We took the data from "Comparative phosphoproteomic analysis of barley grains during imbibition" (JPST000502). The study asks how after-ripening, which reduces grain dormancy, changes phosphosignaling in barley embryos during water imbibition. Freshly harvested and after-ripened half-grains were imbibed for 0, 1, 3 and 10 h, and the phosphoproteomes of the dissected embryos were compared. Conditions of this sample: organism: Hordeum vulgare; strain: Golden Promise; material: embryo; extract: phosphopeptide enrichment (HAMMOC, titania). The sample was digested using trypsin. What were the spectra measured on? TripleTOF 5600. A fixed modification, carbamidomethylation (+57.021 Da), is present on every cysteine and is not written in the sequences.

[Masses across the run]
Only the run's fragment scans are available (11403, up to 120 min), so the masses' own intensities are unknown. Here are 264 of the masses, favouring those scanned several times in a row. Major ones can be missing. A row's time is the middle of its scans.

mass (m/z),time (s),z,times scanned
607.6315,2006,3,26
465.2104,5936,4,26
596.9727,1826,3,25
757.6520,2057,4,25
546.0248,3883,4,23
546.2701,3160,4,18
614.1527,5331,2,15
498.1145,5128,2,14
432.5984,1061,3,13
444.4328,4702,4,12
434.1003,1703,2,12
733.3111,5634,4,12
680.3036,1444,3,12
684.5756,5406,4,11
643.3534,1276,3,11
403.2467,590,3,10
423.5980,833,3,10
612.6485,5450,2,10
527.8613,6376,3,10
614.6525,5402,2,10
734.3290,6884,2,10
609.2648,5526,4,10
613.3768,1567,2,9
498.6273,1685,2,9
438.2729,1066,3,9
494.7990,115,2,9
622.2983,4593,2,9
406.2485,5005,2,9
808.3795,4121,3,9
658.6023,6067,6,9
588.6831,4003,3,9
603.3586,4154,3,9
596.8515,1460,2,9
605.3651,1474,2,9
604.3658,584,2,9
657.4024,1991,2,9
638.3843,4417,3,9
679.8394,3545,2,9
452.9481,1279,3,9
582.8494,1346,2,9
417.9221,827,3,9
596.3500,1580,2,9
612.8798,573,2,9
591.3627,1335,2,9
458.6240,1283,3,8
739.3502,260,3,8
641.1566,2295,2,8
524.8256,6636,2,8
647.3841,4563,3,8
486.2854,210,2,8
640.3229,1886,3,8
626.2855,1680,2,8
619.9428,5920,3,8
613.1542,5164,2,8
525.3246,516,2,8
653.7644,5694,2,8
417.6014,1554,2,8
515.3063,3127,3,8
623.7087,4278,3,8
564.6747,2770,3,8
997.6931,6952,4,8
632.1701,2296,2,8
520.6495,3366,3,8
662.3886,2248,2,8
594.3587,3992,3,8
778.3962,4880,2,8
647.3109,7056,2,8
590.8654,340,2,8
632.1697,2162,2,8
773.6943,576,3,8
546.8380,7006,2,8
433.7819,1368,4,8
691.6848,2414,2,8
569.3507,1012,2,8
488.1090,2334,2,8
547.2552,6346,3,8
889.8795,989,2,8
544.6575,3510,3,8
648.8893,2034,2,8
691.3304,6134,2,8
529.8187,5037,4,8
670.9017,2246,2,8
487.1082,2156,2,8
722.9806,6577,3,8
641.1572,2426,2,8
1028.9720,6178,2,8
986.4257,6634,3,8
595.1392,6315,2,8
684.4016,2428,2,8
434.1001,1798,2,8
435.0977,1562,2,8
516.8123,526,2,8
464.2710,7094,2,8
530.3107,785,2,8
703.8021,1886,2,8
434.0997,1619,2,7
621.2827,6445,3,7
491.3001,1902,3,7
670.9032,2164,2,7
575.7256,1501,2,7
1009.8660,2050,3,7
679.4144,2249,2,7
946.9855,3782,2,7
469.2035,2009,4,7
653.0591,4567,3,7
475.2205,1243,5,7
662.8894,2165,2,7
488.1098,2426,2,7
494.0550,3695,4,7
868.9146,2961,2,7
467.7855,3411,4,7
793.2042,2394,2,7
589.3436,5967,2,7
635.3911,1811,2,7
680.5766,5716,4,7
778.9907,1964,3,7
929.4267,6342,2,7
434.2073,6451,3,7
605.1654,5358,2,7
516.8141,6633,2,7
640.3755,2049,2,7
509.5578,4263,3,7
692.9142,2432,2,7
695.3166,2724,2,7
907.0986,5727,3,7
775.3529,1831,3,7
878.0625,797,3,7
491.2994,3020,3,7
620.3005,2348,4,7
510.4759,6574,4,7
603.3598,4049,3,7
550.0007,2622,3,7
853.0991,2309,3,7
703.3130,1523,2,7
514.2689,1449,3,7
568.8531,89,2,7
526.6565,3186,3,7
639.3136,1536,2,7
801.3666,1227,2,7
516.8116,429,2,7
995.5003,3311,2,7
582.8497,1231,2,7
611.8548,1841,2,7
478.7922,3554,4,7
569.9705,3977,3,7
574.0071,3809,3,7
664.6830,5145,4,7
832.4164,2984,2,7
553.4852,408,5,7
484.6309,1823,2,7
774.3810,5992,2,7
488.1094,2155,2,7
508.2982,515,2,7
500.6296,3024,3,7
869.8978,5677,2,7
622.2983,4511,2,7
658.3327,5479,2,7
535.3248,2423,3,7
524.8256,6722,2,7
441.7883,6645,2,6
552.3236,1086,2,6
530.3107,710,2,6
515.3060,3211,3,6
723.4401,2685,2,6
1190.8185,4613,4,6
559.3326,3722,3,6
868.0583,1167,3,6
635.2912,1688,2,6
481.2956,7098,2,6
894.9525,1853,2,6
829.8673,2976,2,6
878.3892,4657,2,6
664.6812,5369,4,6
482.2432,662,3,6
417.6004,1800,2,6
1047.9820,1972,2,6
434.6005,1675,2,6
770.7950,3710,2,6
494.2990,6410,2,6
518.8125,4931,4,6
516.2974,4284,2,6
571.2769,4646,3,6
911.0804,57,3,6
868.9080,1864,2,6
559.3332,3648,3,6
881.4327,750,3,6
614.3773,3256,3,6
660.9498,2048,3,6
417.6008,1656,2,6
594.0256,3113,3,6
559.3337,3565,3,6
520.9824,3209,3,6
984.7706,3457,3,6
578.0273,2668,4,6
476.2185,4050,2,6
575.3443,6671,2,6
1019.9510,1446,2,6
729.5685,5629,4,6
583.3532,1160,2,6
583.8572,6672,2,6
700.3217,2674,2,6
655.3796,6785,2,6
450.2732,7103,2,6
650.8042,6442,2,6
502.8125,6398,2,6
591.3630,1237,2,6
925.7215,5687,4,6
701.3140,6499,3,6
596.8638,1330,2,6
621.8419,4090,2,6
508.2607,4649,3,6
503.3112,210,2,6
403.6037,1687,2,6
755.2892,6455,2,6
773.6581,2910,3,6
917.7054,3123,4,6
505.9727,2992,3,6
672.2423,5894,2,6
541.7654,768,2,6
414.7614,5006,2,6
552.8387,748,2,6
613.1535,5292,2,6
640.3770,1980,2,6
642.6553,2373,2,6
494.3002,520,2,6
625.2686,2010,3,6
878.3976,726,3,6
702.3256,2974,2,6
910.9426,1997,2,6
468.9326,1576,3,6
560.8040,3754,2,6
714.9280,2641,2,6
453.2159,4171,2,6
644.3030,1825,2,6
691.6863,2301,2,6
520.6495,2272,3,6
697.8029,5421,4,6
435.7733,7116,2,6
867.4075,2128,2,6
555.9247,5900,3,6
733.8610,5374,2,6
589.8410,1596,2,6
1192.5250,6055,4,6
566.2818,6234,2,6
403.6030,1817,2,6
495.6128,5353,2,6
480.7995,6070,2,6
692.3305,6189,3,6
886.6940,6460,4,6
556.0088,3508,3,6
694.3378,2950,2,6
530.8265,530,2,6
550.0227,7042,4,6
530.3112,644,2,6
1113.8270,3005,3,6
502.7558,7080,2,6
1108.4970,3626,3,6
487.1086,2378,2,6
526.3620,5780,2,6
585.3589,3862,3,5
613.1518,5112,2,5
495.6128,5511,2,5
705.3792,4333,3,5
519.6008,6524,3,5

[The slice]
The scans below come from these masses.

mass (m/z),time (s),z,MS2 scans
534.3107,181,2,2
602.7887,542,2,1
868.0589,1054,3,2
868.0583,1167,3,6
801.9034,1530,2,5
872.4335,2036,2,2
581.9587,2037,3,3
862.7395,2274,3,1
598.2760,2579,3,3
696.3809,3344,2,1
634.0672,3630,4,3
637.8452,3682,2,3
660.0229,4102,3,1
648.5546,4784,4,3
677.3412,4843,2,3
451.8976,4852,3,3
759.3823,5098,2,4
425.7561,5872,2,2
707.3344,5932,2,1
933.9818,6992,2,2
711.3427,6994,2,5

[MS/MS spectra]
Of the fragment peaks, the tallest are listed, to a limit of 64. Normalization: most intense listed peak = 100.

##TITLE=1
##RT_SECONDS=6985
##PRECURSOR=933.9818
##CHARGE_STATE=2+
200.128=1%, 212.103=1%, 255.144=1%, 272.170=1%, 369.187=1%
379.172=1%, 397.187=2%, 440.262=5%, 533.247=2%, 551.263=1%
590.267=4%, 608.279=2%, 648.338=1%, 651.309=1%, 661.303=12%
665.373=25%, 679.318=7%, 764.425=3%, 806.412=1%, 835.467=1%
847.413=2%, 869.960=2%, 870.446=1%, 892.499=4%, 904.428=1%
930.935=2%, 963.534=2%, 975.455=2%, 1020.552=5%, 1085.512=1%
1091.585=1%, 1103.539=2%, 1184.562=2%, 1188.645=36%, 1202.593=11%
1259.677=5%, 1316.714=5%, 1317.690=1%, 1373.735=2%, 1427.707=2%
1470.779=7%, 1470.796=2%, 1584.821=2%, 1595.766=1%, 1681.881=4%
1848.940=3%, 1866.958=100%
Shortlist:
1. AGGPGGPGGAPAGAGAVPGAPAPR [high]
Fragment ions: y(2) (272.170), y(4) (440.262), y(7) (665.373), y(9) (835.467), y(10) (892.499), y(11) (963.534), y(12) (1020.552), y(13) (1091.585), y(14) (1188.645), y(15) (1259.677), y(16) (1316.714), y(17) (1373.735), y(18) (1470.779), y(20) (1584.821), y(21) (1681.881), y(22)(2+) (869.960), b(6) (397.187), b(8) (551.263), b(9) (608.279), b(10) (679.318), b(12) (847.413), b(13) (904.428), b(14) (975.455), b(16) (1103.539), b(17) (1202.593), b(20) (1427.707), b(22) (1595.766), y(2)-NH3 (255.144), y(7)-NH3 (648.338), b(6)-H2O (379.172), b(8)-H2O (533.247), b(9)-H2O (590.267), b(10)-H2O (661.303), b(16)-H2O (1085.512), b(17)-H2O (1184.562), a(6) (369.187), precursor (1866.958), GGP internal (212.103)

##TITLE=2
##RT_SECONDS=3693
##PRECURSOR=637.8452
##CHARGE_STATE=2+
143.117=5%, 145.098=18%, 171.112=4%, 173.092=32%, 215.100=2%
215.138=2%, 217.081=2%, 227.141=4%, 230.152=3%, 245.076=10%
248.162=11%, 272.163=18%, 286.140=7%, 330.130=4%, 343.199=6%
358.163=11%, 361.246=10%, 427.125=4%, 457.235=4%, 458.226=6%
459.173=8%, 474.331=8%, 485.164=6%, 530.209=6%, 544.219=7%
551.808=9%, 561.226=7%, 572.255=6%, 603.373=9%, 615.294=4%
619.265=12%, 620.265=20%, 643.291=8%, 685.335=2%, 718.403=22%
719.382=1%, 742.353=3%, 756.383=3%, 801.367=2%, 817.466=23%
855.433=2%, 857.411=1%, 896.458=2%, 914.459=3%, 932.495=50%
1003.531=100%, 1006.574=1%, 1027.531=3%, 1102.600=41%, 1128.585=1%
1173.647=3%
Shortlist:
1. TAVADVDELITK [high]
Fragment ions: y(2) (248.162), y(3) (361.246), y(4) (474.331), y(5) (603.373), y(6) (718.403), y(7) (817.466), y(8) (932.495), y(9) (1003.531), y(10) (1102.600), y(10)(2+) (551.808), y(11) (1173.647), b(2) (173.092), b(3) (272.163), b(4) (343.199), b(5) (458.226), b(8) (801.367), b(9) (914.459), b(10) (1027.531), b(11) (1128.585), y(2)-H2O (230.152), a(2) (145.098), AV-CO internal (143.117), AV internal (171.112), IT internal (215.138), DE-CO internal (217.081), DE internal (245.076), VAD internal (286.140), DVD internal (330.130), DEL internal (358.163), VDEL internal (457.235), DVDE internal (459.173)

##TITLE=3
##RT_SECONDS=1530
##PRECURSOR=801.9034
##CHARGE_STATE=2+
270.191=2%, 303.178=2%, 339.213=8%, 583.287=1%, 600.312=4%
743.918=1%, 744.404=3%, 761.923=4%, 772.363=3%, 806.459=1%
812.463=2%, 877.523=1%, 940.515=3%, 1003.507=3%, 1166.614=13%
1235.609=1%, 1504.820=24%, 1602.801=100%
Shortlist:
1. RLS(+79.97)PEGALVPAEAGR [high]
Fragment ions: y(3) (303.178), y(6) (600.312), y(8) (812.463), y(10) (940.515), y(12) (1166.614), b(2) (270.191), b(9) (1003.507), y(6)-NH3 (583.287), b(3)-H3PO4 (339.213), b(8)-H3PO4 (806.459), precursor (1602.801)

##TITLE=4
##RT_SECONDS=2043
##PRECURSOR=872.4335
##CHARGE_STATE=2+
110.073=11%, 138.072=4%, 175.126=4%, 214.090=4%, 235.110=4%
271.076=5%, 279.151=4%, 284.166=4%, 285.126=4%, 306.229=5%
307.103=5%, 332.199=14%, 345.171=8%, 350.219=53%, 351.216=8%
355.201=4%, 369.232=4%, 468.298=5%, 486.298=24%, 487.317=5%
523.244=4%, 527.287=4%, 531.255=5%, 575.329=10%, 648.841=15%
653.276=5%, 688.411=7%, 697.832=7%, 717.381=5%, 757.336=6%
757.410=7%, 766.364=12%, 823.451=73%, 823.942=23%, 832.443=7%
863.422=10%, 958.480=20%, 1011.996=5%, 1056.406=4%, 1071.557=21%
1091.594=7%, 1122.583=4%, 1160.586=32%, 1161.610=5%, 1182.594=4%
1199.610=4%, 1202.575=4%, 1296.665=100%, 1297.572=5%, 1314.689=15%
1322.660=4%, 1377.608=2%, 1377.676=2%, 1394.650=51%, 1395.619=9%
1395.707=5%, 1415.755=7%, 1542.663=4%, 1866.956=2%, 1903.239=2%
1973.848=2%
Shortlist:
1. VLHPQLSGQMS(+79.97)PLTR [low]
2. VLHPQLS(+79.97)GQMSPLTR [low]
The doubt is over which residue is modified.
Fragment ions (top candidate): y(4) (486.298), y(11) (1297.572), y(12) (1394.650), y(12)(2+) (697.832), y(13)(2+) (766.364), b(3) (350.219), b(5) (575.329), b(6) (688.411), y(4)-H2O (468.298), y(9)-H3PO4 (958.480), y(10)-H3PO4 (1071.557), y(11)-H3PO4 (1199.610), y(12)-H3PO4 (1296.665), y(12)-NH3 (1377.608), y(12)-H3PO4(2+) (648.841), y(13)-H3PO4(2+) (717.381), b(11)-H3PO4 (1160.586), precursor-H3PO4(2+) (823.451), precursor-H2O(2+) (863.422), immonium H (110.073)

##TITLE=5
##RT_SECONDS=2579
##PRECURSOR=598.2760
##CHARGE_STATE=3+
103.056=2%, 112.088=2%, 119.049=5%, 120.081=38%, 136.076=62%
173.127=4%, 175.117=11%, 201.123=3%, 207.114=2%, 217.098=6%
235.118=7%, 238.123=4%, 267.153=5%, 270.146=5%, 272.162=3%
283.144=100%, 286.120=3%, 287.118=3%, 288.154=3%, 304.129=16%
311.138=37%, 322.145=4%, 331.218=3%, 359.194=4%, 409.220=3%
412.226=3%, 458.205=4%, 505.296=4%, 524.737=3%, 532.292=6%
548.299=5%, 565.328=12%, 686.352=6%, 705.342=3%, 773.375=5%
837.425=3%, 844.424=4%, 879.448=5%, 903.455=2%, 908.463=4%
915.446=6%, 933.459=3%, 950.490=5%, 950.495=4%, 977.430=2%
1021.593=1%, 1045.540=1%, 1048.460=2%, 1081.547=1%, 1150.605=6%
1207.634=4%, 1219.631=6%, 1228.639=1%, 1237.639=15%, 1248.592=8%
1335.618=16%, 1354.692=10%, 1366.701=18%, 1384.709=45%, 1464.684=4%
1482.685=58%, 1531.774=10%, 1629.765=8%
Shortlist:
1. YFFSSLAASSS(+79.97)PHRR [medium]
2. YFFSSLAASS(+79.97)SPHRR [very low]
3. YFFSSLAAS(+79.97)SSPHRR [very low]
The doubt is over which residue is modified.
Fragment ions (top candidate): y(1) (175.117), y(2) (331.218), y(4) (565.328), y(8) (977.430), y(9) (1048.460), y(9)(2+) (524.737), y(11) (1248.592), y(12) (1335.618), y(13) (1482.685), y(14) (1629.765), b(2) (311.138), b(3) (458.205), y(4)-NH3 (548.299), y(8)-H3PO4 (879.448), y(9)-H3PO4 (950.490), y(10)-H3PO4(2+) (532.292), y(11)-H3PO4 (1150.605), y(12)-H3PO4 (1237.639), y(13)-H3PO4 (1384.709), y(13)-H2O (1464.684), y(14)-H3PO4 (1531.774), a(2) (283.144), SL-CO internal (173.127), SL internal (201.123), PH internal (235.118), SSL-H2O internal (270.146), SLA internal (272.162), SSL internal (288.154), SSLA internal (359.194), immonium R-NH3 (112.088), immonium F (120.081), immonium Y (136.076)

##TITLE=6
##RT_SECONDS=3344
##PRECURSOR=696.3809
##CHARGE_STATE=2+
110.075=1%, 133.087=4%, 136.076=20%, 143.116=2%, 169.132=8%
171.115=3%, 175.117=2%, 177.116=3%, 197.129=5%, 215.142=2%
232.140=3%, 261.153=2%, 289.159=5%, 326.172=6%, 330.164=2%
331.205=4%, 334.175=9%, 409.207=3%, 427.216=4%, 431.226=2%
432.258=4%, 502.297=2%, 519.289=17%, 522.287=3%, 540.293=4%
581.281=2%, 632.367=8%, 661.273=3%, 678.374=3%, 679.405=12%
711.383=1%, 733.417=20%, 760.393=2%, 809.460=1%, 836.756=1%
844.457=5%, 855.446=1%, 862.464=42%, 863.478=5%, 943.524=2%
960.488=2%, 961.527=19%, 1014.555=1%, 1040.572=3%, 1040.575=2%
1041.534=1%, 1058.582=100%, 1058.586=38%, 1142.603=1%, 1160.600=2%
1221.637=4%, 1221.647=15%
Shortlist:
1. GLYPVETISTVGR [high]
Fragment ions: y(1) (175.117), y(2) (232.140), y(3) (331.205), y(4) (432.258), y(5) (519.289), y(6) (632.367), y(7) (733.417), y(8) (862.464), y(9) (961.527), y(10) (1058.586), y(11) (1221.647), b(2) (171.115), b(3) (334.175), b(4) (431.226), b(7) (760.393), b(9) (960.488), b(11) (1160.600), y(8)-H2O (844.457), y(9)-H2O (943.524), y(10)-H2O (1040.572), b(8)-H2O (855.446), b(11)-H2O (1142.603), a(2) (143.116), PV-CO internal (169.132), PV internal (197.129), PVE internal (326.172), VET internal (330.164), PVET internal (427.216), immonium Y (136.076)

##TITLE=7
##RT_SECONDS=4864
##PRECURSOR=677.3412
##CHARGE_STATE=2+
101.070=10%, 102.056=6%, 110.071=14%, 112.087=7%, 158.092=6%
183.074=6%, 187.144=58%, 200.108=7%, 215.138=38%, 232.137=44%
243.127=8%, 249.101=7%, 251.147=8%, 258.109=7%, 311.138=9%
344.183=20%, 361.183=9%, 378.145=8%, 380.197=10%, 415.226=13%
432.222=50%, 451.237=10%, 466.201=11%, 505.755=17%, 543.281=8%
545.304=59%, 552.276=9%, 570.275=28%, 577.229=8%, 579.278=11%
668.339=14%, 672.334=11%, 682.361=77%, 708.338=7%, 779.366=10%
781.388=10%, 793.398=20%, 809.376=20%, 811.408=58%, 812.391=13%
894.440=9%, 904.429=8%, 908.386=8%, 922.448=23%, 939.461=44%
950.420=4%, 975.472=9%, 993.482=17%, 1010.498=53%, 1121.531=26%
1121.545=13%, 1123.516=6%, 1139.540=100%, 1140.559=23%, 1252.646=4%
Shortlist:
1. TLEAQEHLAEGR [high]
Fragment ions: y(2) (232.137), y(3) (361.183), y(4) (432.222), y(5) (545.304), y(6) (682.361), y(7) (811.408), y(8) (939.461), y(9) (1010.498), y(9)(2+) (505.755), y(10) (1139.540), y(10)(2+) (570.275), y(11) (1252.646), b(2) (215.138), b(3) (344.183), b(4) (415.226), b(5) (543.281), b(7) (809.376), b(8) (922.448), b(9) (993.482), y(1)-NH3 (158.092), y(7)-H2O (793.398), y(10)-H2O (1121.531), b(9)-H2O (975.472), a(2) (187.144), a(7) (781.388), precursor-H2O(2+) (668.339), QE internal (258.109), AQEH internal (466.201), immonium Q (101.070), immonium E (102.056), immonium H (110.071), immonium R-NH3 (112.087)

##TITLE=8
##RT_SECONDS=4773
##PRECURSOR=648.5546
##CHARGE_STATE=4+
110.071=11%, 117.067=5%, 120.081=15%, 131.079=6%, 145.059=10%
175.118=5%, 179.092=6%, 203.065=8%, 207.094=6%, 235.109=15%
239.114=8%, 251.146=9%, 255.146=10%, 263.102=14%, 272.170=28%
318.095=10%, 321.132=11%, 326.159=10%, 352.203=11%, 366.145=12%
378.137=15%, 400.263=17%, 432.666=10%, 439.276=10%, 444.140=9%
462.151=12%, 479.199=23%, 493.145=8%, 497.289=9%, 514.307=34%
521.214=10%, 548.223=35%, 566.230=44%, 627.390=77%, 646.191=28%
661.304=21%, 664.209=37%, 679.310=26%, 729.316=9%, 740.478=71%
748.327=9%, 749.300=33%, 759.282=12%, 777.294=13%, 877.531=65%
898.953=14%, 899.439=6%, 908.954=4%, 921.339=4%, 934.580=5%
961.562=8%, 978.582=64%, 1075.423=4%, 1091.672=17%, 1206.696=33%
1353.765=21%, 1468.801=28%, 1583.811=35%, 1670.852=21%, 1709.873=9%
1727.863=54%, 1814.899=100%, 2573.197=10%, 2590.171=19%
Shortlist:
1. SAS(+79.97)HNSLSGSDDFDLTHLLNKPR [medium]
2. S(+79.97)ASHNSLSGSDDFDLTHLLNKPR [very low]
The doubt is over which residue is modified.
Fragment ions (top candidate): y(1) (175.118), y(2) (272.170), y(3) (400.263), y(4) (514.307), y(5) (627.390), y(6) (740.478), y(7) (877.531), y(7)(2+) (439.276), y(8) (978.582), y(9) (1091.672), y(10) (1206.696), y(11) (1353.765), y(12) (1468.801), y(13) (1583.811), y(14) (1670.852), y(15) (1727.863), y(16) (1814.899), b(6) (664.209), b(7) (777.294), b(8)(2+) (432.666), b(9) (921.339), y(2)-NH3 (255.146), y(4)-NH3 (497.289), y(8)-NH3 (961.562), y(15)-H2O (1709.873), y(16)-H2O(2+) (898.953), y(16)-NH3(2+) (899.439), b(5)-H3PO4 (479.199), b(6)-H3PO4 (566.230), b(6)-H2O (646.191), b(7)-H3PO4 (679.310), b(7)-H2O (759.282), a(2) (131.079), a(7) (749.300), SG-CO internal (117.067), SG internal (145.059), SD internal (203.065), DF-CO internal (235.109), TH internal (239.114), DF internal (263.102), immonium H (110.071), immonium F (120.081)

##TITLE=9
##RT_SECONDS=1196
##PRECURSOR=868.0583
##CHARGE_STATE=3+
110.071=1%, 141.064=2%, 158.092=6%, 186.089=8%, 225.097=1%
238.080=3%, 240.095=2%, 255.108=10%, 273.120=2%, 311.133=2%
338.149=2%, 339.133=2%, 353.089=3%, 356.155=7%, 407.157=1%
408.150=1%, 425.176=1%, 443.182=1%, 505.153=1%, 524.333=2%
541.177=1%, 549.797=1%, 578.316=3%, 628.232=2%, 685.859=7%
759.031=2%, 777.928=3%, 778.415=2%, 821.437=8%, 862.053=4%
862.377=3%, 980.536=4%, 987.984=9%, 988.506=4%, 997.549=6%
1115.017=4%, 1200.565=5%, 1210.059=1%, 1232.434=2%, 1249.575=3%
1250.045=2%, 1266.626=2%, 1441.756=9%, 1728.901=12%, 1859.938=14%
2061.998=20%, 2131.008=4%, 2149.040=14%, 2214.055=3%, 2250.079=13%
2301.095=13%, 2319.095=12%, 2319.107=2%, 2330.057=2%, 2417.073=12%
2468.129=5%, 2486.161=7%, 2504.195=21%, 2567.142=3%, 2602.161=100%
Shortlist:
1. NASTS(+79.97)SDMSSLASQGTPSNSAPLRR [low]
2. NASTSS(+79.97)DMSSLASQGTPSNSAPLRR [low]
3. NAST(+79.97)SSDMSSLASQGTPSNSAPLRR [very low]
4. NAS(+79.97)TSSDMSSLASQGTPSNSAPLRR [very low]
The doubt is over which residue is modified.
Fragment ions (top candidate): y(9) (997.549), y(10)(2+) (549.797), y(11)(2+) (578.316), y(13)(2+) (685.859), y(14) (1441.756), y(15)(2+) (777.928), y(16)(2+) (821.437), y(17) (1728.901), y(18) (1859.938), y(19)(2+) (987.984), y(20) (2061.998), y(21)(2+) (1115.017), y(22) (2330.057), y(23) (2417.073), b(2) (186.089), b(3) (273.120), b(12) (1232.434), y(4)-NH3 (524.333), y(9)-NH3 (980.536), y(21)-H3PO4 (2131.008), y(23)-H3PO4 (2319.095), b(3)-H2O (255.108), b(4)-H2O (356.155), b(5)-H3PO4 (443.182), a(2) (158.092), precursor-H2O(3+) (862.053), precursor-NH3(3+) (862.377), precursor (2602.161)

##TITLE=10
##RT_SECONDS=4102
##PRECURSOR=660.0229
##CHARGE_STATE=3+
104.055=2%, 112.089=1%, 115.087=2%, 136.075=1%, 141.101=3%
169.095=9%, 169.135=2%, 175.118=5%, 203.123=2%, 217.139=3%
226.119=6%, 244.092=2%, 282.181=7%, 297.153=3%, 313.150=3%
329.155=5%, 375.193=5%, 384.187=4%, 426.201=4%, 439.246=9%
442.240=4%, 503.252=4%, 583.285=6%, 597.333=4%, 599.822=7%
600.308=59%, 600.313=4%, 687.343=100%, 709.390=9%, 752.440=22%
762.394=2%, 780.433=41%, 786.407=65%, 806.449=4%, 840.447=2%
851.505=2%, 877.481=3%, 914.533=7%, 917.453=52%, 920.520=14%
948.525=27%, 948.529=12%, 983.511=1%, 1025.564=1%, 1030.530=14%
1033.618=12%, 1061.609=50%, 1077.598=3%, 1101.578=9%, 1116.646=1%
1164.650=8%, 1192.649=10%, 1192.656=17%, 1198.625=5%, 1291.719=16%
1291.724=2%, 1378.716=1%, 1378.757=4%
Shortlist:
1. GDRLPLGAPALMVSPQAER [high]
Fragment ions: y(1) (175.118), y(3) (375.193), y(4) (503.252), y(5) (600.308), y(6) (687.343), y(7) (786.407), y(8) (917.453), y(9) (1030.530), y(10) (1101.578), y(11) (1198.625), y(11)(2+) (599.822), b(3) (329.155), b(4) (442.240), b(7) (709.390), b(8) (780.433), b(9) (877.481), b(9)(2+) (439.246), b(10) (948.525), b(11) (1061.609), b(12) (1192.649), b(13) (1291.719), b(14) (1378.757), y(5)-NH3 (583.285), a(8) (752.440), a(11) (1033.618), a(12) (1164.650), AP-CO internal (141.101), AP internal (169.095), PQ internal (226.119), PAL internal (282.181), PQA internal (297.153), SPQ internal (313.150), SPQA internal (384.187), immonium M (104.055)

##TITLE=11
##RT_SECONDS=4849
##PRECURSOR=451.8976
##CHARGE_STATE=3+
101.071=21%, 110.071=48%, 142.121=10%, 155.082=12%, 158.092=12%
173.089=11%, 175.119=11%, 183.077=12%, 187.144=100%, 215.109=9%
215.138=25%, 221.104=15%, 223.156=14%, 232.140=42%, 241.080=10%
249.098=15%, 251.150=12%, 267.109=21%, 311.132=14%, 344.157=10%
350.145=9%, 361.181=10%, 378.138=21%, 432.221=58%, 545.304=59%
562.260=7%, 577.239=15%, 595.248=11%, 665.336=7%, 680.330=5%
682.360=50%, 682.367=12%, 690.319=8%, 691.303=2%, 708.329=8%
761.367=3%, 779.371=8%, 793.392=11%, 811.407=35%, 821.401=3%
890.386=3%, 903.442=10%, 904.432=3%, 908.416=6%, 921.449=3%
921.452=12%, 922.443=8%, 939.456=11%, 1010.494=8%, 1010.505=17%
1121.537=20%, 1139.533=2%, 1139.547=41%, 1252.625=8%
The same neutral mass as scan 7, at another charge and at about the same time. The peaks in common include scan 7's y(4), y(5), y(6), y(7), y(8), y(9), y(10) and y(11).
Shortlist:
1. TLEAQEHLAEGR [high]
Fragment ions: y(1) (175.119), y(2) (232.140), y(3) (361.181), y(4) (432.221), y(5) (545.304), y(6) (682.360), y(7) (811.407), y(8) (939.456), y(9) (1010.505), y(10) (1139.547), y(11) (1252.625), b(2) (215.138), y(1)-NH3 (158.092), y(3)-NH3 (344.157), y(6)-NH3 (665.336), y(7)-H2O (793.392), y(8)-H2O (921.452), y(8)-NH3 (922.443), y(10)-H2O (1121.537), a(2) (187.144), HL-CO internal (223.156), EH-H2O internal (249.098), HL internal (251.150), EH internal (267.109), immonium Q (101.071), immonium H (110.071)

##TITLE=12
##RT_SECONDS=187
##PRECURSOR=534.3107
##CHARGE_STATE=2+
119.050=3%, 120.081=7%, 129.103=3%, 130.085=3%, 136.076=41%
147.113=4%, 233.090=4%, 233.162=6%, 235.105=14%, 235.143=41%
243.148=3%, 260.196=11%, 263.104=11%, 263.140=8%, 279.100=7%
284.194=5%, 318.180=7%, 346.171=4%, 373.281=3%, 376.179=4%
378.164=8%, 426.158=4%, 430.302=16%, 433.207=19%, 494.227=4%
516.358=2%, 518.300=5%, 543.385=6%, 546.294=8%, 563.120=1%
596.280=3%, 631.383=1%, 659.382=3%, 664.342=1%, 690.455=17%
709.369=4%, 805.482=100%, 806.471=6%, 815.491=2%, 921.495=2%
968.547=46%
Shortlist:
1. VYDFIGLLK [high]
Fragment ions: y(1) (147.113), y(2) (260.196), y(3) (373.281), y(4) (430.302), y(5) (543.385), y(6) (690.455), y(7) (805.482), y(8) (968.547), b(2) (263.140), b(3) (378.164), y(1)-H2O (129.103), y(1)-NH3 (130.085), a(2) (235.143), DF internal (263.104), YD internal (279.100), FIG internal (318.180), DFIG internal (433.207), immonium F (120.081), immonium Y (136.076)

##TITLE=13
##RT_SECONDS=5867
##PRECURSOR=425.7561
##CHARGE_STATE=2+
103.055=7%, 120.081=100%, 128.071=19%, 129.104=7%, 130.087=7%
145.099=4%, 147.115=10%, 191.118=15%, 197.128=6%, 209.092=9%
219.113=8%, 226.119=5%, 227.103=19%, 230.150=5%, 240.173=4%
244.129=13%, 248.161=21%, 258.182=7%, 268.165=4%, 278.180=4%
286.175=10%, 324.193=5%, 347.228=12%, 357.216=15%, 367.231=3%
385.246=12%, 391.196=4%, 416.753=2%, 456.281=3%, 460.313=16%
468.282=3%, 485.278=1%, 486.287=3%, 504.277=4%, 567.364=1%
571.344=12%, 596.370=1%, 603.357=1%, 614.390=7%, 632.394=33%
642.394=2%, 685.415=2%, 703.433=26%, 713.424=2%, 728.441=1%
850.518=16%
Shortlist:
1. KDFISLK [very low]
Fragment ions: y(1) (147.115), y(3) (347.228), y(4) (460.313), b(2) (244.129), b(3) (391.196), b(4) (504.277), y(1)-H2O (129.104), y(1)-NH3 (130.087), b(2)-H2O (226.119), b(2)-NH3 (227.103), precursor-H2O(2+) (416.753), immonium F (120.081)

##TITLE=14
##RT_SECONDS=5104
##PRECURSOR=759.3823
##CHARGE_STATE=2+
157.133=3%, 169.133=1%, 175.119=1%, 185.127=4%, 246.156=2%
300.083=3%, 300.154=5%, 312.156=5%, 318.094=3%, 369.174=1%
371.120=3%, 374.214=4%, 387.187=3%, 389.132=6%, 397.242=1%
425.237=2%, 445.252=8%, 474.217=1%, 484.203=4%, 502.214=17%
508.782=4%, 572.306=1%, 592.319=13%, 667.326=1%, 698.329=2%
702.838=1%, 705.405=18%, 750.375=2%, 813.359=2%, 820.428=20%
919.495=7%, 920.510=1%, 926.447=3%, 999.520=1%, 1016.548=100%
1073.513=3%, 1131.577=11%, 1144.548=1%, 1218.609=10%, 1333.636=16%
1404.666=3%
Shortlist:
1. IADSDPVDLFAQAR [high]
Fragment ions: y(1) (175.119), y(2) (246.156), y(3) (374.214), y(4) (445.252), y(5) (592.319), y(6) (705.405), y(7) (820.428), y(8) (919.495), y(9) (1016.548), y(9)(2+) (508.782), y(10) (1131.577), y(11) (1218.609), y(12) (1333.636), y(12)(2+) (667.326), y(13) (1404.666), y(13)(2+) (702.838), b(2) (185.127), b(3) (300.154), b(4) (387.187), b(5) (502.214), b(7) (698.329), b(8) (813.359), b(9) (926.447), b(10) (1073.513), b(11) (1144.548), y(9)-NH3 (999.520), b(4)-H2O (369.174), b(5)-H2O (484.203), a(2) (157.133), a(5) (474.217), precursor-H2O(2+) (750.375), DSD-H2O internal (300.083), DPV internal (312.156), DSD internal (318.094), ADSD internal (389.132), PVDL internal (425.237), PVDLF internal (572.306)

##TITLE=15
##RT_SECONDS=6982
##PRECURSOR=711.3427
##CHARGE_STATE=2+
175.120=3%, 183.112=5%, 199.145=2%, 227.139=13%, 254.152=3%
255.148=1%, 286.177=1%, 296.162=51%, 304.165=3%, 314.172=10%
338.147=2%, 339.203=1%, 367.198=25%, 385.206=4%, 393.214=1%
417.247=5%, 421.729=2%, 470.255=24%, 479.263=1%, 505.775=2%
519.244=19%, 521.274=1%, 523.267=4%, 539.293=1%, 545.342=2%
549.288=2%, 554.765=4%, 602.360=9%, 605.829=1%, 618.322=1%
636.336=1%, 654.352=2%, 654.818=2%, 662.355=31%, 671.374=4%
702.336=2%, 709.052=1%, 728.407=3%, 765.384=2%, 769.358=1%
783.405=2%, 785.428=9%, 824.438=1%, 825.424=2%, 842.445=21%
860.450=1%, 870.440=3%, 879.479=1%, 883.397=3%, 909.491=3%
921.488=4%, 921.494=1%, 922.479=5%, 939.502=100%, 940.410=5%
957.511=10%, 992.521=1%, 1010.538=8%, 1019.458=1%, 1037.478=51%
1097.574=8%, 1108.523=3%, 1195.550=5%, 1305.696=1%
Shortlist:
1. (+42.01)-ALSAPGGGS(+79.97)GKIER [high]
Fragment ions: y(1) (175.120), y(2) (304.165), y(3) (417.247), y(4) (545.342), y(5) (602.360), y(6) (769.358), y(8) (883.397), y(9) (940.410), y(10) (1037.478), y(10)(2+) (519.244), y(11) (1108.523), y(11)(2+) (554.765), y(12) (1195.550), y(13)(2+) (654.818), b(2) (227.139), b(3) (314.172), b(4) (385.206), y(6)-H3PO4 (671.374), y(7)-H3PO4 (728.407), y(8)-H3PO4 (785.428), y(8)-H3PO4(2+) (393.214), y(9)-H3PO4 (842.445), y(9)-H3PO4(2+) (421.729), y(10)-H3PO4 (939.502), y(10)-H2O (1019.458), y(10)-H3PO4(2+) (470.255), y(11)-H3PO4 (1010.538), y(11)-H3PO4(2+) (505.775), y(12)-H3PO4 (1097.574), y(12)-H3PO4(2+) (549.288), y(13)-H3PO4(2+) (605.829), b(3)-H2O (296.162), b(4)-H2O (367.198), b(6)-H2O (521.274), a(2) (199.145), a(3) (286.177), precursor-H3PO4(2+) (662.355), precursor-H2O(2+) (702.336)

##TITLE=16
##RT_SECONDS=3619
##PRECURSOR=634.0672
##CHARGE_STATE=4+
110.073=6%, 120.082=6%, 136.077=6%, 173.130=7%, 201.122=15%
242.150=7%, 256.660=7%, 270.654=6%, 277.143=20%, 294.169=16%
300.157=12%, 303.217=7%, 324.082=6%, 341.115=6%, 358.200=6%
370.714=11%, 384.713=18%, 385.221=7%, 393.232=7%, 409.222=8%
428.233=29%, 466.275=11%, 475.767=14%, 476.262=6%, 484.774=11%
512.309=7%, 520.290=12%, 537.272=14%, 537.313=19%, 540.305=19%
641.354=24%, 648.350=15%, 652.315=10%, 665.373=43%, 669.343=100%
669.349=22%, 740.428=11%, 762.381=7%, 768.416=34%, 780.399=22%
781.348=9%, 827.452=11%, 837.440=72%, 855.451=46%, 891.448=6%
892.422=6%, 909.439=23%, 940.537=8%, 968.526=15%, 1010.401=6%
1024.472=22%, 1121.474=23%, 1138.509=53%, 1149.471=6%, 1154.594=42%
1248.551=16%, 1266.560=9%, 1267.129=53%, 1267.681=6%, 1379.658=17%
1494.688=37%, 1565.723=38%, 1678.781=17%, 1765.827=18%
Shortlist:
1. HRVFEVSLADLQNDEDQAYRK [high]
Fragment ions: y(2) (303.217), y(3) (466.275), y(4) (537.313), y(5) (665.373), y(6) (780.399), y(7) (909.439), y(8) (1024.472), y(9) (1138.509), y(10) (1266.560), y(11) (1379.658), y(12) (1494.688), y(13) (1565.723), y(14) (1678.781), y(15) (1765.827), b(2) (294.169), b(3) (393.232), b(4) (540.305), b(4)(2+) (270.654), b(5) (669.349), b(6) (768.416), b(6)(2+) (384.713), b(7) (855.451), b(7)(2+) (428.233), b(8) (968.526), b(8)(2+) (484.774), b(9)(2+) (520.290), b(10) (1154.594), b(11) (1267.681), y(5)-NH3 (648.350), y(6)-H2O (762.381), y(7)-H2O (891.448), y(7)-NH3 (892.422), y(9)-NH3 (1121.474), y(10)-H2O (1248.551), b(2)-NH3 (277.143), b(5)-NH3 (652.315), b(7)-H2O (837.440), b(8)-H2O(2+) (475.767), b(8)-NH3(2+) (476.262), a(4) (512.309), a(5) (641.354), a(7) (827.452), a(8) (940.537), precursor(2+) (1267.129), SL-CO internal (173.130), SL internal (201.122), LQ internal (242.150), LAD internal (300.157), immonium H (110.073), immonium F (120.082), immonium Y (136.077)

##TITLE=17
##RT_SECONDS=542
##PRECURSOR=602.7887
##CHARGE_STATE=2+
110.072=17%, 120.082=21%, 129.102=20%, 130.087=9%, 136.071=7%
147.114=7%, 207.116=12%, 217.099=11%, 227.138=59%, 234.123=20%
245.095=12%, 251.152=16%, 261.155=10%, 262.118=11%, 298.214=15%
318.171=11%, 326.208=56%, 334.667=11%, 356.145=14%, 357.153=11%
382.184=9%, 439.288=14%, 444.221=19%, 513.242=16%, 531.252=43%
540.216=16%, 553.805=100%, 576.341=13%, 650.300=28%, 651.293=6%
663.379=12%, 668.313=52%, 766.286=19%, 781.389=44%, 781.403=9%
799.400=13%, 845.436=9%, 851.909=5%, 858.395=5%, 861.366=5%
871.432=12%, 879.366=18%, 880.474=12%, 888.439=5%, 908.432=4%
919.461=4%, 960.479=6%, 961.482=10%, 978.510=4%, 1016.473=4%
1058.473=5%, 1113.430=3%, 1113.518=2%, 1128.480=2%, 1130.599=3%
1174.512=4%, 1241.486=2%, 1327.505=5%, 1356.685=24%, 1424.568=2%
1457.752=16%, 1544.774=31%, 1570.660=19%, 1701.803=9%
Shortlist:
1. (+42.01)-ALVLHSGS(+79.97)GNK [high]
Fragment ions: y(1) (147.114), y(2) (261.155), y(3) (318.171), y(7) (766.286), y(8) (879.366), b(2) (227.138), b(3) (326.208), b(4) (439.288), b(5) (576.341), b(6) (663.379), b(10) (1058.473), y(1)-H2O (129.102), y(1)-NH3 (130.087), y(5)-H3PO4 (444.221), y(6)-H3PO4 (531.252), y(7)-H3PO4 (668.313), y(8)-H3PO4 (781.389), y(8)-H2O (861.366), y(9)-H3PO4 (880.474), b(10)-H3PO4 (960.479), a(3) (298.214), precursor-H3PO4(2+) (553.805), immonium H (110.072)

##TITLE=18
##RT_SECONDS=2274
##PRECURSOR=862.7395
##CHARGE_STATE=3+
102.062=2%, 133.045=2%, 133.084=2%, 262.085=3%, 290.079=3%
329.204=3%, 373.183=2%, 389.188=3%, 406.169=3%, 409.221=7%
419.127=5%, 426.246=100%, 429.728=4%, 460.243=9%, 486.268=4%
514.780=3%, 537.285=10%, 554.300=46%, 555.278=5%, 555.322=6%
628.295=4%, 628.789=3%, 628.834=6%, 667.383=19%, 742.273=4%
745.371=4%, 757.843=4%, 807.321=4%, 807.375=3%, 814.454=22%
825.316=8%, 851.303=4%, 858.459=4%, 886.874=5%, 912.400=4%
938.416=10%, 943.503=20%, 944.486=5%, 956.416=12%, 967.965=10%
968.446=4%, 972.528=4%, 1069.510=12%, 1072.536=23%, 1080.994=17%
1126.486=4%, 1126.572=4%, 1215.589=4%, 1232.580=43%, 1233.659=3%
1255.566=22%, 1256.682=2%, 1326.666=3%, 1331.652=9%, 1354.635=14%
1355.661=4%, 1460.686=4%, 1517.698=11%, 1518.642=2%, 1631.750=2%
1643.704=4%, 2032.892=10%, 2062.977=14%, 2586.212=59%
Shortlist:
1. YRS(+79.97)APSTLLGEVCEEFLQPGPR [low]
2. YRSAPS(+79.97)TLLGEVCEEFLQPGPR [low]
The doubt is over which residue is modified.
Fragment ions (top candidate): y(4) (426.246), y(5) (554.300), y(6) (667.383), y(7) (814.454), y(8) (943.503), y(9) (1072.536), y(10) (1232.580), y(11) (1331.652), y(12) (1460.686), y(13) (1517.698), b(8) (956.416), b(9) (1069.510), b(11) (1255.566), b(11)(2+) (628.295), b(12) (1354.635), b(13)(2+) (757.843), b(14) (1643.704), b(15)(2+) (886.874), b(17) (2032.892), b(18)(2+) (1080.994), y(4)-NH3 (409.221), y(5)-NH3 (537.285), y(14)-NH3(2+) (807.375), b(3)-H3PO4 (389.188), b(7)-H3PO4 (745.371), b(7)-H2O (825.316), b(7)-H3PO4(2+) (373.183), b(8)-H3PO4 (858.459), b(8)-H2O (938.416), b(8)-H3PO4(2+) (429.728), b(9)-H3PO4(2+) (486.268), b(10)-H3PO4(2+) (514.780), b(12)-H3PO4 (1256.682), b(12)-H3PO4(2+) (628.834), b(17)-H3PO4(2+) (967.965), b(18)-H3PO4 (2062.977), precursor (2586.212), CE-CO internal (262.085), CE internal (290.079)

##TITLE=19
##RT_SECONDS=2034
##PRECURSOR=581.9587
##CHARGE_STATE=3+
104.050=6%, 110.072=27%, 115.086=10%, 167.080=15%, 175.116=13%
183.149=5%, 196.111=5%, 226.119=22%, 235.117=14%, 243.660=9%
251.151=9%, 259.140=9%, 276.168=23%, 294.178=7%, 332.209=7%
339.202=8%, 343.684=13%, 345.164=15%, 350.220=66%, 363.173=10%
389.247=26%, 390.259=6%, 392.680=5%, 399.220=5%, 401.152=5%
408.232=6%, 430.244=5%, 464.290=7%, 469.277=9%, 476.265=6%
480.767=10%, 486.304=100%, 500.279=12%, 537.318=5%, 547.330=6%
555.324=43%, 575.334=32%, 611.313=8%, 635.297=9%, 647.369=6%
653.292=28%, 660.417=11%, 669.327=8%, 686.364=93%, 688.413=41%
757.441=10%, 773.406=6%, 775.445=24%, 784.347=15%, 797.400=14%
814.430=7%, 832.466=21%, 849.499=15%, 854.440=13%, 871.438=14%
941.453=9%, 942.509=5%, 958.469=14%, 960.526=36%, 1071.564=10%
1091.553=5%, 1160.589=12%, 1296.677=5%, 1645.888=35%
Shortlist:
1. VLHPQLSGQMS(+79.97)PLTR [high]
Fragment ions: y(1) (175.116), y(2) (276.168), y(3) (389.247), y(4) (486.304), y(4)(2+) (243.660), y(5) (653.292), y(6) (784.347), y(6)(2+) (392.680), b(3) (350.220), b(5) (575.334), b(6) (688.413), b(7) (775.445), b(8) (832.466), b(9) (960.526), b(9)(2+) (480.767), b(10) (1091.553), y(2)-NH3 (259.140), y(4)-NH3 (469.277), y(5)-H3PO4 (555.324), y(5)-H2O (635.297), y(6)-H3PO4 (686.364), y(6)-H3PO4(2+) (343.684), y(7)-H3PO4 (814.430), y(8)-H3PO4 (871.438), y(9)-H3PO4 (958.469), y(10)-H3PO4 (1071.564), y(12)-H3PO4 (1296.677), b(3)-H2O (332.209), b(7)-H2O (757.441), b(8)-NH3(2+) (408.232), b(9)-H2O (942.509), b(11)-H3PO4 (1160.589), a(6) (660.417), PQ internal (226.119), LH internal (251.151), PQL internal (339.202), LHPQ internal (476.265), PQLSGQ internal (611.313), immonium H (110.072)

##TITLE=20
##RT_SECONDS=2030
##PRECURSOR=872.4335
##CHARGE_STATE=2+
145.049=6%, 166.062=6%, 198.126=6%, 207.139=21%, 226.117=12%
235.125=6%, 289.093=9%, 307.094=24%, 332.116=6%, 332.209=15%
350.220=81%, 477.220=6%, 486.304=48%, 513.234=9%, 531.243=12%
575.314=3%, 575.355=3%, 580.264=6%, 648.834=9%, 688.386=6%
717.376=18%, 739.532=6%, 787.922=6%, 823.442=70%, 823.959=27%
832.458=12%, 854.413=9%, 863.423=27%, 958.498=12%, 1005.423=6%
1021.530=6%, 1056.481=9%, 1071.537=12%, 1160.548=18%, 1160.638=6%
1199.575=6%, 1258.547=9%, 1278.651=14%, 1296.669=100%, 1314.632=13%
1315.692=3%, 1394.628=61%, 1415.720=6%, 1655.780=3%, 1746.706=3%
Same neutral mass as scan 19, in a different charge state and at about the same time. Recurring here: scan 19's b(3), b(8) and y(4).
Shortlist:
1. VLHPQLSGQMS(+79.97)PLTR [fairly high]
Fragment ions: y(4) (486.304), y(12) (1394.628), b(3) (350.220), b(5) (575.314), b(8) (832.458), b(11) (1258.547), y(10)-H3PO4 (1071.537), y(12)-H3PO4 (1296.669), y(12)-H3PO4(2+) (648.834), y(13)-H3PO4(2+) (717.376), b(3)-H2O (332.209), precursor-H3PO4(2+) (823.442), precursor-H2O(2+) (863.423), PQ internal (226.117)

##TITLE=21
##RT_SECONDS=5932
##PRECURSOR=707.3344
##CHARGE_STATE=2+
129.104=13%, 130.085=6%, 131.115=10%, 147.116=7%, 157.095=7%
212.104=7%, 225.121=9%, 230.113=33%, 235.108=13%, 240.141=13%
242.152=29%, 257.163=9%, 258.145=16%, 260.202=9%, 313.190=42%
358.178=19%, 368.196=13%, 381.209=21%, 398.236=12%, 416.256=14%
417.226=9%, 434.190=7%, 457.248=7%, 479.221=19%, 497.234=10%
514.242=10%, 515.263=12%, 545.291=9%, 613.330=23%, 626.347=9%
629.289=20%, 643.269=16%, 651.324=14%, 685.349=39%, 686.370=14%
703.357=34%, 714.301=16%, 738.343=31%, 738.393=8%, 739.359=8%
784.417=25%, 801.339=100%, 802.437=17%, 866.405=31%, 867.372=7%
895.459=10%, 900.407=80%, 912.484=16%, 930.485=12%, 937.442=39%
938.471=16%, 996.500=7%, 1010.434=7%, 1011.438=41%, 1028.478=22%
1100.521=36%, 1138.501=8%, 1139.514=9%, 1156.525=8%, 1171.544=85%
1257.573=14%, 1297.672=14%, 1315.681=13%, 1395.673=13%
Shortlist:
1. GVTQQVSAESS(+79.97)LK [low]
2. GVTQQVSAES(+79.97)SLK [low]
The doubt is over which residue is modified.
Fragment ions (top candidate): y(5) (643.269), y(6) (714.301), y(7) (801.339), y(8) (900.407), y(10) (1156.525), y(11) (1257.573), y(11)(2+) (629.289), b(2) (157.095), b(3) (258.145), b(6) (613.330), y(1)-NH3 (130.085), y(5)-H3PO4 (545.291), y(7)-H3PO4 (703.357), y(8)-H3PO4 (802.437), y(9)-H3PO4 (930.485), y(9)-NH3 (1011.438), b(4)-H2O (368.196), b(5)-NH3 (497.234), a(2) (129.104), TQ-H2O internal (212.104), TQ internal (230.113)

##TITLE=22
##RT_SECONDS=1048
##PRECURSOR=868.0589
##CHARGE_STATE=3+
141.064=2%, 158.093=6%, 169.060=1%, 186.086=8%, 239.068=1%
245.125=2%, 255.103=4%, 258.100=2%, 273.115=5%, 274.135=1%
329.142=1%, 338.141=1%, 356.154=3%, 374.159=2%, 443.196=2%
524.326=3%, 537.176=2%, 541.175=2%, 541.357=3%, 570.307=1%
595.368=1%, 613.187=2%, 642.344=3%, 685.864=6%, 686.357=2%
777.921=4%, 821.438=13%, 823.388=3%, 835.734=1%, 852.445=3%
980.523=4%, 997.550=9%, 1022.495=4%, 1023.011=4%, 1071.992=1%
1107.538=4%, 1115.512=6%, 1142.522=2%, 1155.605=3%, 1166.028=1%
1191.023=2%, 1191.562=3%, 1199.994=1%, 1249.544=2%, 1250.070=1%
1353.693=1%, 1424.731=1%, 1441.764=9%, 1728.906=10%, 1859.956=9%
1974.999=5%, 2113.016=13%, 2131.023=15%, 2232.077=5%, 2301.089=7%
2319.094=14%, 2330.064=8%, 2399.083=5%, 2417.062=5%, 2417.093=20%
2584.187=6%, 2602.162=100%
Shortlist:
1. NASTSS(+79.97)DMSSLASQGTPSNSAPLRR [medium]
2. NASTS(+79.97)SDMSSLASQGTPSNSAPLRR [very low]
The doubt is over which residue is modified.
Fragment ions (top candidate): y(4) (541.357), y(9) (997.550), y(11) (1155.605), y(12)(2+) (642.344), y(13)(2+) (685.864), y(14) (1441.764), y(15)(2+) (777.921), y(16)(2+) (821.438), y(17) (1728.906), y(18) (1859.956), y(19) (1974.999), y(22) (2330.064), y(23) (2417.062), b(2) (186.086), b(3) (273.115), y(4)-NH3 (524.326), y(5)-NH3 (595.368), y(9)-NH3 (980.523), y(13)-NH3 (1353.693), y(14)-NH3 (1424.731), y(20)-H3PO4(2+) (1022.495), y(21)-H3PO4 (2131.023), y(22)-H3PO4 (2232.077), y(23)-H3PO4 (2319.094), y(23)-H2O (2399.083), b(2)-NH3 (169.060), b(4)-H2O (356.154), b(5)-H2O (443.196), a(2) (158.093), a(3) (245.125), precursor (2602.162)

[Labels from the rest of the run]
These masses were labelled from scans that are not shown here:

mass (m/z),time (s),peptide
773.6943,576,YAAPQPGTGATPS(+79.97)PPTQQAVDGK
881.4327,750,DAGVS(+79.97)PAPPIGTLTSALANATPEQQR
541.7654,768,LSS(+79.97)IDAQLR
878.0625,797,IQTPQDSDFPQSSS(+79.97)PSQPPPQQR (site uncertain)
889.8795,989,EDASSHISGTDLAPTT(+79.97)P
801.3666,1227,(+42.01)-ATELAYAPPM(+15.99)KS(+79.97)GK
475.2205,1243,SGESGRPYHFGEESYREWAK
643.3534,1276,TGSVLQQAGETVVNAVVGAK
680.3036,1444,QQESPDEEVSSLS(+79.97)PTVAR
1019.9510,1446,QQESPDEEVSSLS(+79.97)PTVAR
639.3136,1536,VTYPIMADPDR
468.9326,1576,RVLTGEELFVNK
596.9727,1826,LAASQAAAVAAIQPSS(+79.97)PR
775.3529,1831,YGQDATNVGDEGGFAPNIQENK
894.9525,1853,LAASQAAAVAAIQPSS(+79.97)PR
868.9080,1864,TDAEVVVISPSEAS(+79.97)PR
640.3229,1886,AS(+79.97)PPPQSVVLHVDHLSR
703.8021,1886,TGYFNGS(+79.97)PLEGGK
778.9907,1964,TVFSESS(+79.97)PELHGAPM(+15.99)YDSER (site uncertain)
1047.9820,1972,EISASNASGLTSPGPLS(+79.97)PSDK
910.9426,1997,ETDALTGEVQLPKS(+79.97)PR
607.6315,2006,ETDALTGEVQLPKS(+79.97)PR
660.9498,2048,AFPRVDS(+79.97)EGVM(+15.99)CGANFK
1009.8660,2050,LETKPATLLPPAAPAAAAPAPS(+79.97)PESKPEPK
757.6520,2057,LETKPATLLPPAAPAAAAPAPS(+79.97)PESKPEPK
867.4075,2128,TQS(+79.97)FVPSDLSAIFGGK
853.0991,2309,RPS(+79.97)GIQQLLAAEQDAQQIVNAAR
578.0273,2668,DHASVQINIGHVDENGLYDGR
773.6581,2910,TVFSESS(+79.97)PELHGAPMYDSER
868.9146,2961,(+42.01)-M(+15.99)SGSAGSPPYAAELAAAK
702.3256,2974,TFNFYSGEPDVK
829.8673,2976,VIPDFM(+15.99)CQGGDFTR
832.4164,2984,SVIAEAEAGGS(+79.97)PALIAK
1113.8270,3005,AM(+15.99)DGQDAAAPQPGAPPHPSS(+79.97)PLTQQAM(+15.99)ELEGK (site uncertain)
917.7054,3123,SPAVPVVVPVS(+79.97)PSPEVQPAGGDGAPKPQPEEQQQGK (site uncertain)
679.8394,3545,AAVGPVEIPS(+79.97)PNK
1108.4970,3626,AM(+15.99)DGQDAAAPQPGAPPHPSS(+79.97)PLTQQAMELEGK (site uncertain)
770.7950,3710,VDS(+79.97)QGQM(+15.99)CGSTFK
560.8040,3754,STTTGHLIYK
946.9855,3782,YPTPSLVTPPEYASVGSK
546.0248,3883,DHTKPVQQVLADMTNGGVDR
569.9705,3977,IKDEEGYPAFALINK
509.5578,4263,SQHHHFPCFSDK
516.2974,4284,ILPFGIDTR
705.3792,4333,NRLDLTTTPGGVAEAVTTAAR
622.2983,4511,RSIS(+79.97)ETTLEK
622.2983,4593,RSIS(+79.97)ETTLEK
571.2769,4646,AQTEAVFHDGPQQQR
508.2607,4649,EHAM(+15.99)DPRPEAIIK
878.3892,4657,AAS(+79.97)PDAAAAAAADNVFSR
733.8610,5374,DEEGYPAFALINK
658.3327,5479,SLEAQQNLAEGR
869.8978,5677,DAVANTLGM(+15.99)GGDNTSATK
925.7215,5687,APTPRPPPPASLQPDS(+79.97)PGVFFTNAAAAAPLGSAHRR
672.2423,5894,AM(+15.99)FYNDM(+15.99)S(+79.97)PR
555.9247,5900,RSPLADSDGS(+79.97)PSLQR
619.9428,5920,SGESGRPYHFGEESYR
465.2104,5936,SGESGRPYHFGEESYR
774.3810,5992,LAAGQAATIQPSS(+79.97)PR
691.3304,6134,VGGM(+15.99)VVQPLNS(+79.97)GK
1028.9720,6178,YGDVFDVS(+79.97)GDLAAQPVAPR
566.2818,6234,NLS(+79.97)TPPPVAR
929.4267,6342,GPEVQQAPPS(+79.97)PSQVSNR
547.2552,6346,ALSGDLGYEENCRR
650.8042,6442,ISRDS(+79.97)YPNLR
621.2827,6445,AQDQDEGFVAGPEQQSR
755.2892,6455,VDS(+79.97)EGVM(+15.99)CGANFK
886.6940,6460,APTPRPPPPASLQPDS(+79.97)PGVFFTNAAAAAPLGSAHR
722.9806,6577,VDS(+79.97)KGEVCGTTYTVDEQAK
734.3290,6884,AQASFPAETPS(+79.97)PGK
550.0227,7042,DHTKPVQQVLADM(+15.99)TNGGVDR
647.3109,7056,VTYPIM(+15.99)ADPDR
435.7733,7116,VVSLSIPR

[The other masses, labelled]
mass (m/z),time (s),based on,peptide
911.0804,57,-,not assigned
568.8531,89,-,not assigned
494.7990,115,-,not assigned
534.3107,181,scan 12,VYDFIGLLK
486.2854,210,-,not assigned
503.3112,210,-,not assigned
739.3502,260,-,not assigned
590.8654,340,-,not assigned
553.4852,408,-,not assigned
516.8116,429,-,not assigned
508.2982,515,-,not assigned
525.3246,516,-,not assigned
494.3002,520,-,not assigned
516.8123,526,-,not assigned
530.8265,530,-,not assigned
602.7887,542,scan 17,(+42.01)-ALVLHSGS(+79.97)GNK
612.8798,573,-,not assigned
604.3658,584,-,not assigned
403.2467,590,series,"likely a PEG-type polymer or detergent, in a series 44.026 Da apart in neutral mass"
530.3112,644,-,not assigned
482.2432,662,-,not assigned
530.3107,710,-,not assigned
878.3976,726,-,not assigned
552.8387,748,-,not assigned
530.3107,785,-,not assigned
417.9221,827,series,"likely a PEG-type polymer or detergent, in a series 44.026 Da apart in neutral mass"
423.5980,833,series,"likely a PEG-type polymer or detergent, in a series 44.026 Da apart in neutral mass"
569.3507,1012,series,"likely a PEG-type polymer or detergent, in a series 44.026 Da apart in neutral mass"
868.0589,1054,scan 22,NASTSS(+79.97)DMSSLASQGTPSNSAPLRR (site uncertain)
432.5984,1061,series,"likely a PEG-type polymer or detergent, in a series 44.026 Da apart in neutral mass"
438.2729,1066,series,"likely a PEG-type polymer or detergent, in a series 44.026 Da apart in neutral mass"
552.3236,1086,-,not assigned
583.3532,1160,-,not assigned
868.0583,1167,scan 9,NASTS(+79.97)SDMSSLASQGTPSNSAPLRR (site uncertain)
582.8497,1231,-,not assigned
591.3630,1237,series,"likely a PEG-type polymer or detergent, in a series 44.026 Da apart in neutral mass"
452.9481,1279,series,"likely a PEG-type polymer or detergent, in a series 44.026 Da apart in neutral mass"
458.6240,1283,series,"likely a PEG-type polymer or detergent, in a series 44.026 Da apart in neutral mass"
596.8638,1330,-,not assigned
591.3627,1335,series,"likely a PEG-type polymer or detergent, in a series 44.026 Da apart in neutral mass"
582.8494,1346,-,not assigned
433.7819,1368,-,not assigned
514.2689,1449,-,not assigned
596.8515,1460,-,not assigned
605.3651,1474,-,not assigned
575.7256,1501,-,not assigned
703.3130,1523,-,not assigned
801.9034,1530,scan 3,RLS(+79.97)PEGALVPAEAGR
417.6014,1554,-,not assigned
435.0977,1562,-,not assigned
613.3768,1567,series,"likely a PEG-type polymer or detergent, in a series 44.026 Da apart in neutral mass"
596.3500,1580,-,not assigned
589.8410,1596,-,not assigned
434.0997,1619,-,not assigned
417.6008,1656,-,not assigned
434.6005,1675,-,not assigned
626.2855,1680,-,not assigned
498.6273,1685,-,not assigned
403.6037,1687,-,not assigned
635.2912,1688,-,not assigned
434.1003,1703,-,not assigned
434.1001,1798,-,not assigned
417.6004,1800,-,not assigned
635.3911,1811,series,"likely a PEG-type polymer or detergent, in a series 44.026 Da apart in neutral mass"
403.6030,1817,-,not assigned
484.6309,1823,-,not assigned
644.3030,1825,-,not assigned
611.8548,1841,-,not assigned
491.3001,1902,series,"likely a PEG-type polymer or detergent, in a series 44.026 Da apart in neutral mass"
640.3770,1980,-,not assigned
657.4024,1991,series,"likely a PEG-type polymer or detergent, in a series 44.026 Da apart in neutral mass"
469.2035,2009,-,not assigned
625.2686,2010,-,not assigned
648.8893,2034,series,"likely a PEG-type polymer or detergent, in a series 44.026 Da apart in neutral mass"
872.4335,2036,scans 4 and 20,VLHPQLSGQMS(+79.97)PLTR
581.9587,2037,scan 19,VLHPQLSGQMS(+79.97)PLTR
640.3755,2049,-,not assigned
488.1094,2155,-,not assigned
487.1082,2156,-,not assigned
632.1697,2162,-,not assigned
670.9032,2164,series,"likely a PEG-type polymer or detergent, in a series 44.026 Da apart in neutral mass"
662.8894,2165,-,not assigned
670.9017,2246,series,"likely a PEG-type polymer or detergent, in a series 44.026 Da apart in neutral mass"
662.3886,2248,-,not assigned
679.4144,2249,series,"likely a PEG-type polymer or detergent, in a series 44.026 Da apart in neutral mass"
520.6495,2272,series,"likely a PEG-type polymer or detergent, in a series 44.026 Da apart in neutral mass"
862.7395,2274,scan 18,YRS(+79.97)APSTLLGEVCEEFLQPGPR (site uncertain)
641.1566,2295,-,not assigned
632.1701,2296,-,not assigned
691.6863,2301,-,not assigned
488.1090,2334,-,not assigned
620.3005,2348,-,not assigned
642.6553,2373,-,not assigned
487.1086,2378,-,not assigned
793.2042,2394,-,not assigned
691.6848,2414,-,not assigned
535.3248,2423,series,"likely a PEG-type polymer or detergent, in a series 44.026 Da apart in neutral mass"
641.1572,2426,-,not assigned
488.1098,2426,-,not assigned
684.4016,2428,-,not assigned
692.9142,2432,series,"likely a PEG-type polymer or detergent, in a series 44.026 Da apart in neutral mass"
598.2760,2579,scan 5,YFFSSLAASSS(+79.97)PHRR (site uncertain)
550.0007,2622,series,"likely a PEG-type polymer or detergent, in a series 44.026 Da apart in neutral mass"
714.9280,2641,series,"likely a PEG-type polymer or detergent, in a series 44.026 Da apart in neutral mass"
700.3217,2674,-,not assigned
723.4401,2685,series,"likely a PEG-type polymer or detergent, in a series 44.026 Da apart in neutral mass"
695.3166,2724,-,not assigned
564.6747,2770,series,"likely a PEG-type polymer or detergent, in a series 44.026 Da apart in neutral mass"
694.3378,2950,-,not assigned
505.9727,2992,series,"likely a PEG-type polymer or detergent, in a series 44.026 Da apart in neutral mass"
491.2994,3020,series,"likely a PEG-type polymer or detergent, in a series 44.026 Da apart in neutral mass"
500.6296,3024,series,"likely a PEG-type polymer or detergent, in a series 44.026 Da apart in neutral mass"
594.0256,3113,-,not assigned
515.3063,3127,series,"likely a PEG-type polymer or detergent, in a series 44.026 Da apart in neutral mass"
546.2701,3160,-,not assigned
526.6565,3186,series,"likely a PEG-type polymer or detergent, in a series 44.026 Da apart in neutral mass"
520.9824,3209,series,"likely a PEG-type polymer or detergent, in a series 44.026 Da apart in neutral mass"
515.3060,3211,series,"likely a PEG-type polymer or detergent, in a series 44.026 Da apart in neutral mass"
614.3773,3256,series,"likely a PEG-type polymer or detergent, in a series 44.026 Da apart in neutral mass"
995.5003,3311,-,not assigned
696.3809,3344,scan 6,GLYPVETISTVGR
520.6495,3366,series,"likely a PEG-type polymer or detergent, in a series 44.026 Da apart in neutral mass"
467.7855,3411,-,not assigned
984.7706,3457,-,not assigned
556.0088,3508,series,"likely a PEG-type polymer or detergent, in a series 44.026 Da apart in neutral mass"
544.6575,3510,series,"likely a PEG-type polymer or detergent, in a series 44.026 Da apart in neutral mass"
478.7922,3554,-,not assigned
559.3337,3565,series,"likely a PEG-type polymer or detergent, in a series 44.026 Da apart in neutral mass"
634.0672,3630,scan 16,HRVFEVSLADLQNDEDQAYRK
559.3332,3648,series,"likely a PEG-type polymer or detergent, in a series 44.026 Da apart in neutral mass"
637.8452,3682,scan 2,TAVADVDELITK
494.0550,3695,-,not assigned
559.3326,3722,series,"likely a PEG-type polymer or detergent, in a series 44.026 Da apart in neutral mass"
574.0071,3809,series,"likely a PEG-type polymer or detergent, in a series 44.026 Da apart in neutral mass"
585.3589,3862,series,"likely a PEG-type polymer or detergent, in a series 44.026 Da apart in neutral mass"
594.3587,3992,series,"likely a PEG-type polymer or detergent, in a series 44.026 Da apart in neutral mass"
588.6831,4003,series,"likely a PEG-type polymer or detergent, in a series 44.026 Da apart in neutral mass"
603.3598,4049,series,"likely a PEG-type polymer or detergent, in a series 44.026 Da apart in neutral mass"
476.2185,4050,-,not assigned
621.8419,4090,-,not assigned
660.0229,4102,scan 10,GDRLPLGAPALMVSPQAER
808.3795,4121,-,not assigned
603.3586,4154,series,"likely a PEG-type polymer or detergent, in a series 44.026 Da apart in neutral mass"
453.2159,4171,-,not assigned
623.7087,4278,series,"likely a PEG-type polymer or detergent, in a series 44.026 Da apart in neutral mass"
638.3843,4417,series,"likely a PEG-type polymer or detergent, in a series 44.026 Da apart in neutral mass"
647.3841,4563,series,"likely a PEG-type polymer or detergent, in a series 44.026 Da apart in neutral mass"
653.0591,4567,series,"likely a PEG-type polymer or detergent, in a series 44.026 Da apart in neutral mass"
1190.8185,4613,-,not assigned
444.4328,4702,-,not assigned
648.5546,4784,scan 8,SAS(+79.97)HNSLSGSDDFDLTHLLNKPR (site uncertain)
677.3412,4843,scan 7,TLEAQEHLAEGR
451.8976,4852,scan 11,TLEAQEHLAEGR
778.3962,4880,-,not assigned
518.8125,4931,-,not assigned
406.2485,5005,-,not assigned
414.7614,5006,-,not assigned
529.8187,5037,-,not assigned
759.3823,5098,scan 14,IADSDPVDLFAQAR
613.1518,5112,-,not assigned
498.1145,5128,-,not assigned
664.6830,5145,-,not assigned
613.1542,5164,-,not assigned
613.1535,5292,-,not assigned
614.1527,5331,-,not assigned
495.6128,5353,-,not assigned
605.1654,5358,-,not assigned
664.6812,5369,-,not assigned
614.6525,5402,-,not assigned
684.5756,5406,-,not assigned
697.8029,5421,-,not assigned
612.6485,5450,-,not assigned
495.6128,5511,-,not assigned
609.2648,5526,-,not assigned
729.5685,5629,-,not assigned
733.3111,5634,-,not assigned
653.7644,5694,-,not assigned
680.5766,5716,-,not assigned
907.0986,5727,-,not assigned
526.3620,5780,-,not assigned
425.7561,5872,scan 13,KDFISLK (only a guess)
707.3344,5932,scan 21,GVTQQVSAESS(+79.97)LK (site uncertain)
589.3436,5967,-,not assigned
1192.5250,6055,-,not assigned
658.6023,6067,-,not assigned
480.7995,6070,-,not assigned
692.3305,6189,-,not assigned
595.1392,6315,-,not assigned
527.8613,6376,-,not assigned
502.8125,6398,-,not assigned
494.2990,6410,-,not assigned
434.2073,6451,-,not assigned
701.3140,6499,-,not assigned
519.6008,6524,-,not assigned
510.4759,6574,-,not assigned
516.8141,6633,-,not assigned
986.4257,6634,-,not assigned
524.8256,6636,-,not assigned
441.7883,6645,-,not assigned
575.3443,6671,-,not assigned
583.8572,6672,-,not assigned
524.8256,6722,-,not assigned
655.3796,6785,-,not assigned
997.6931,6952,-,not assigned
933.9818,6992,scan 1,AGGPGGPGGAPAGAGAVPGAPAPR
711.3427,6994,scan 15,(+42.01)-ALSAPGGGS(+79.97)GKIER
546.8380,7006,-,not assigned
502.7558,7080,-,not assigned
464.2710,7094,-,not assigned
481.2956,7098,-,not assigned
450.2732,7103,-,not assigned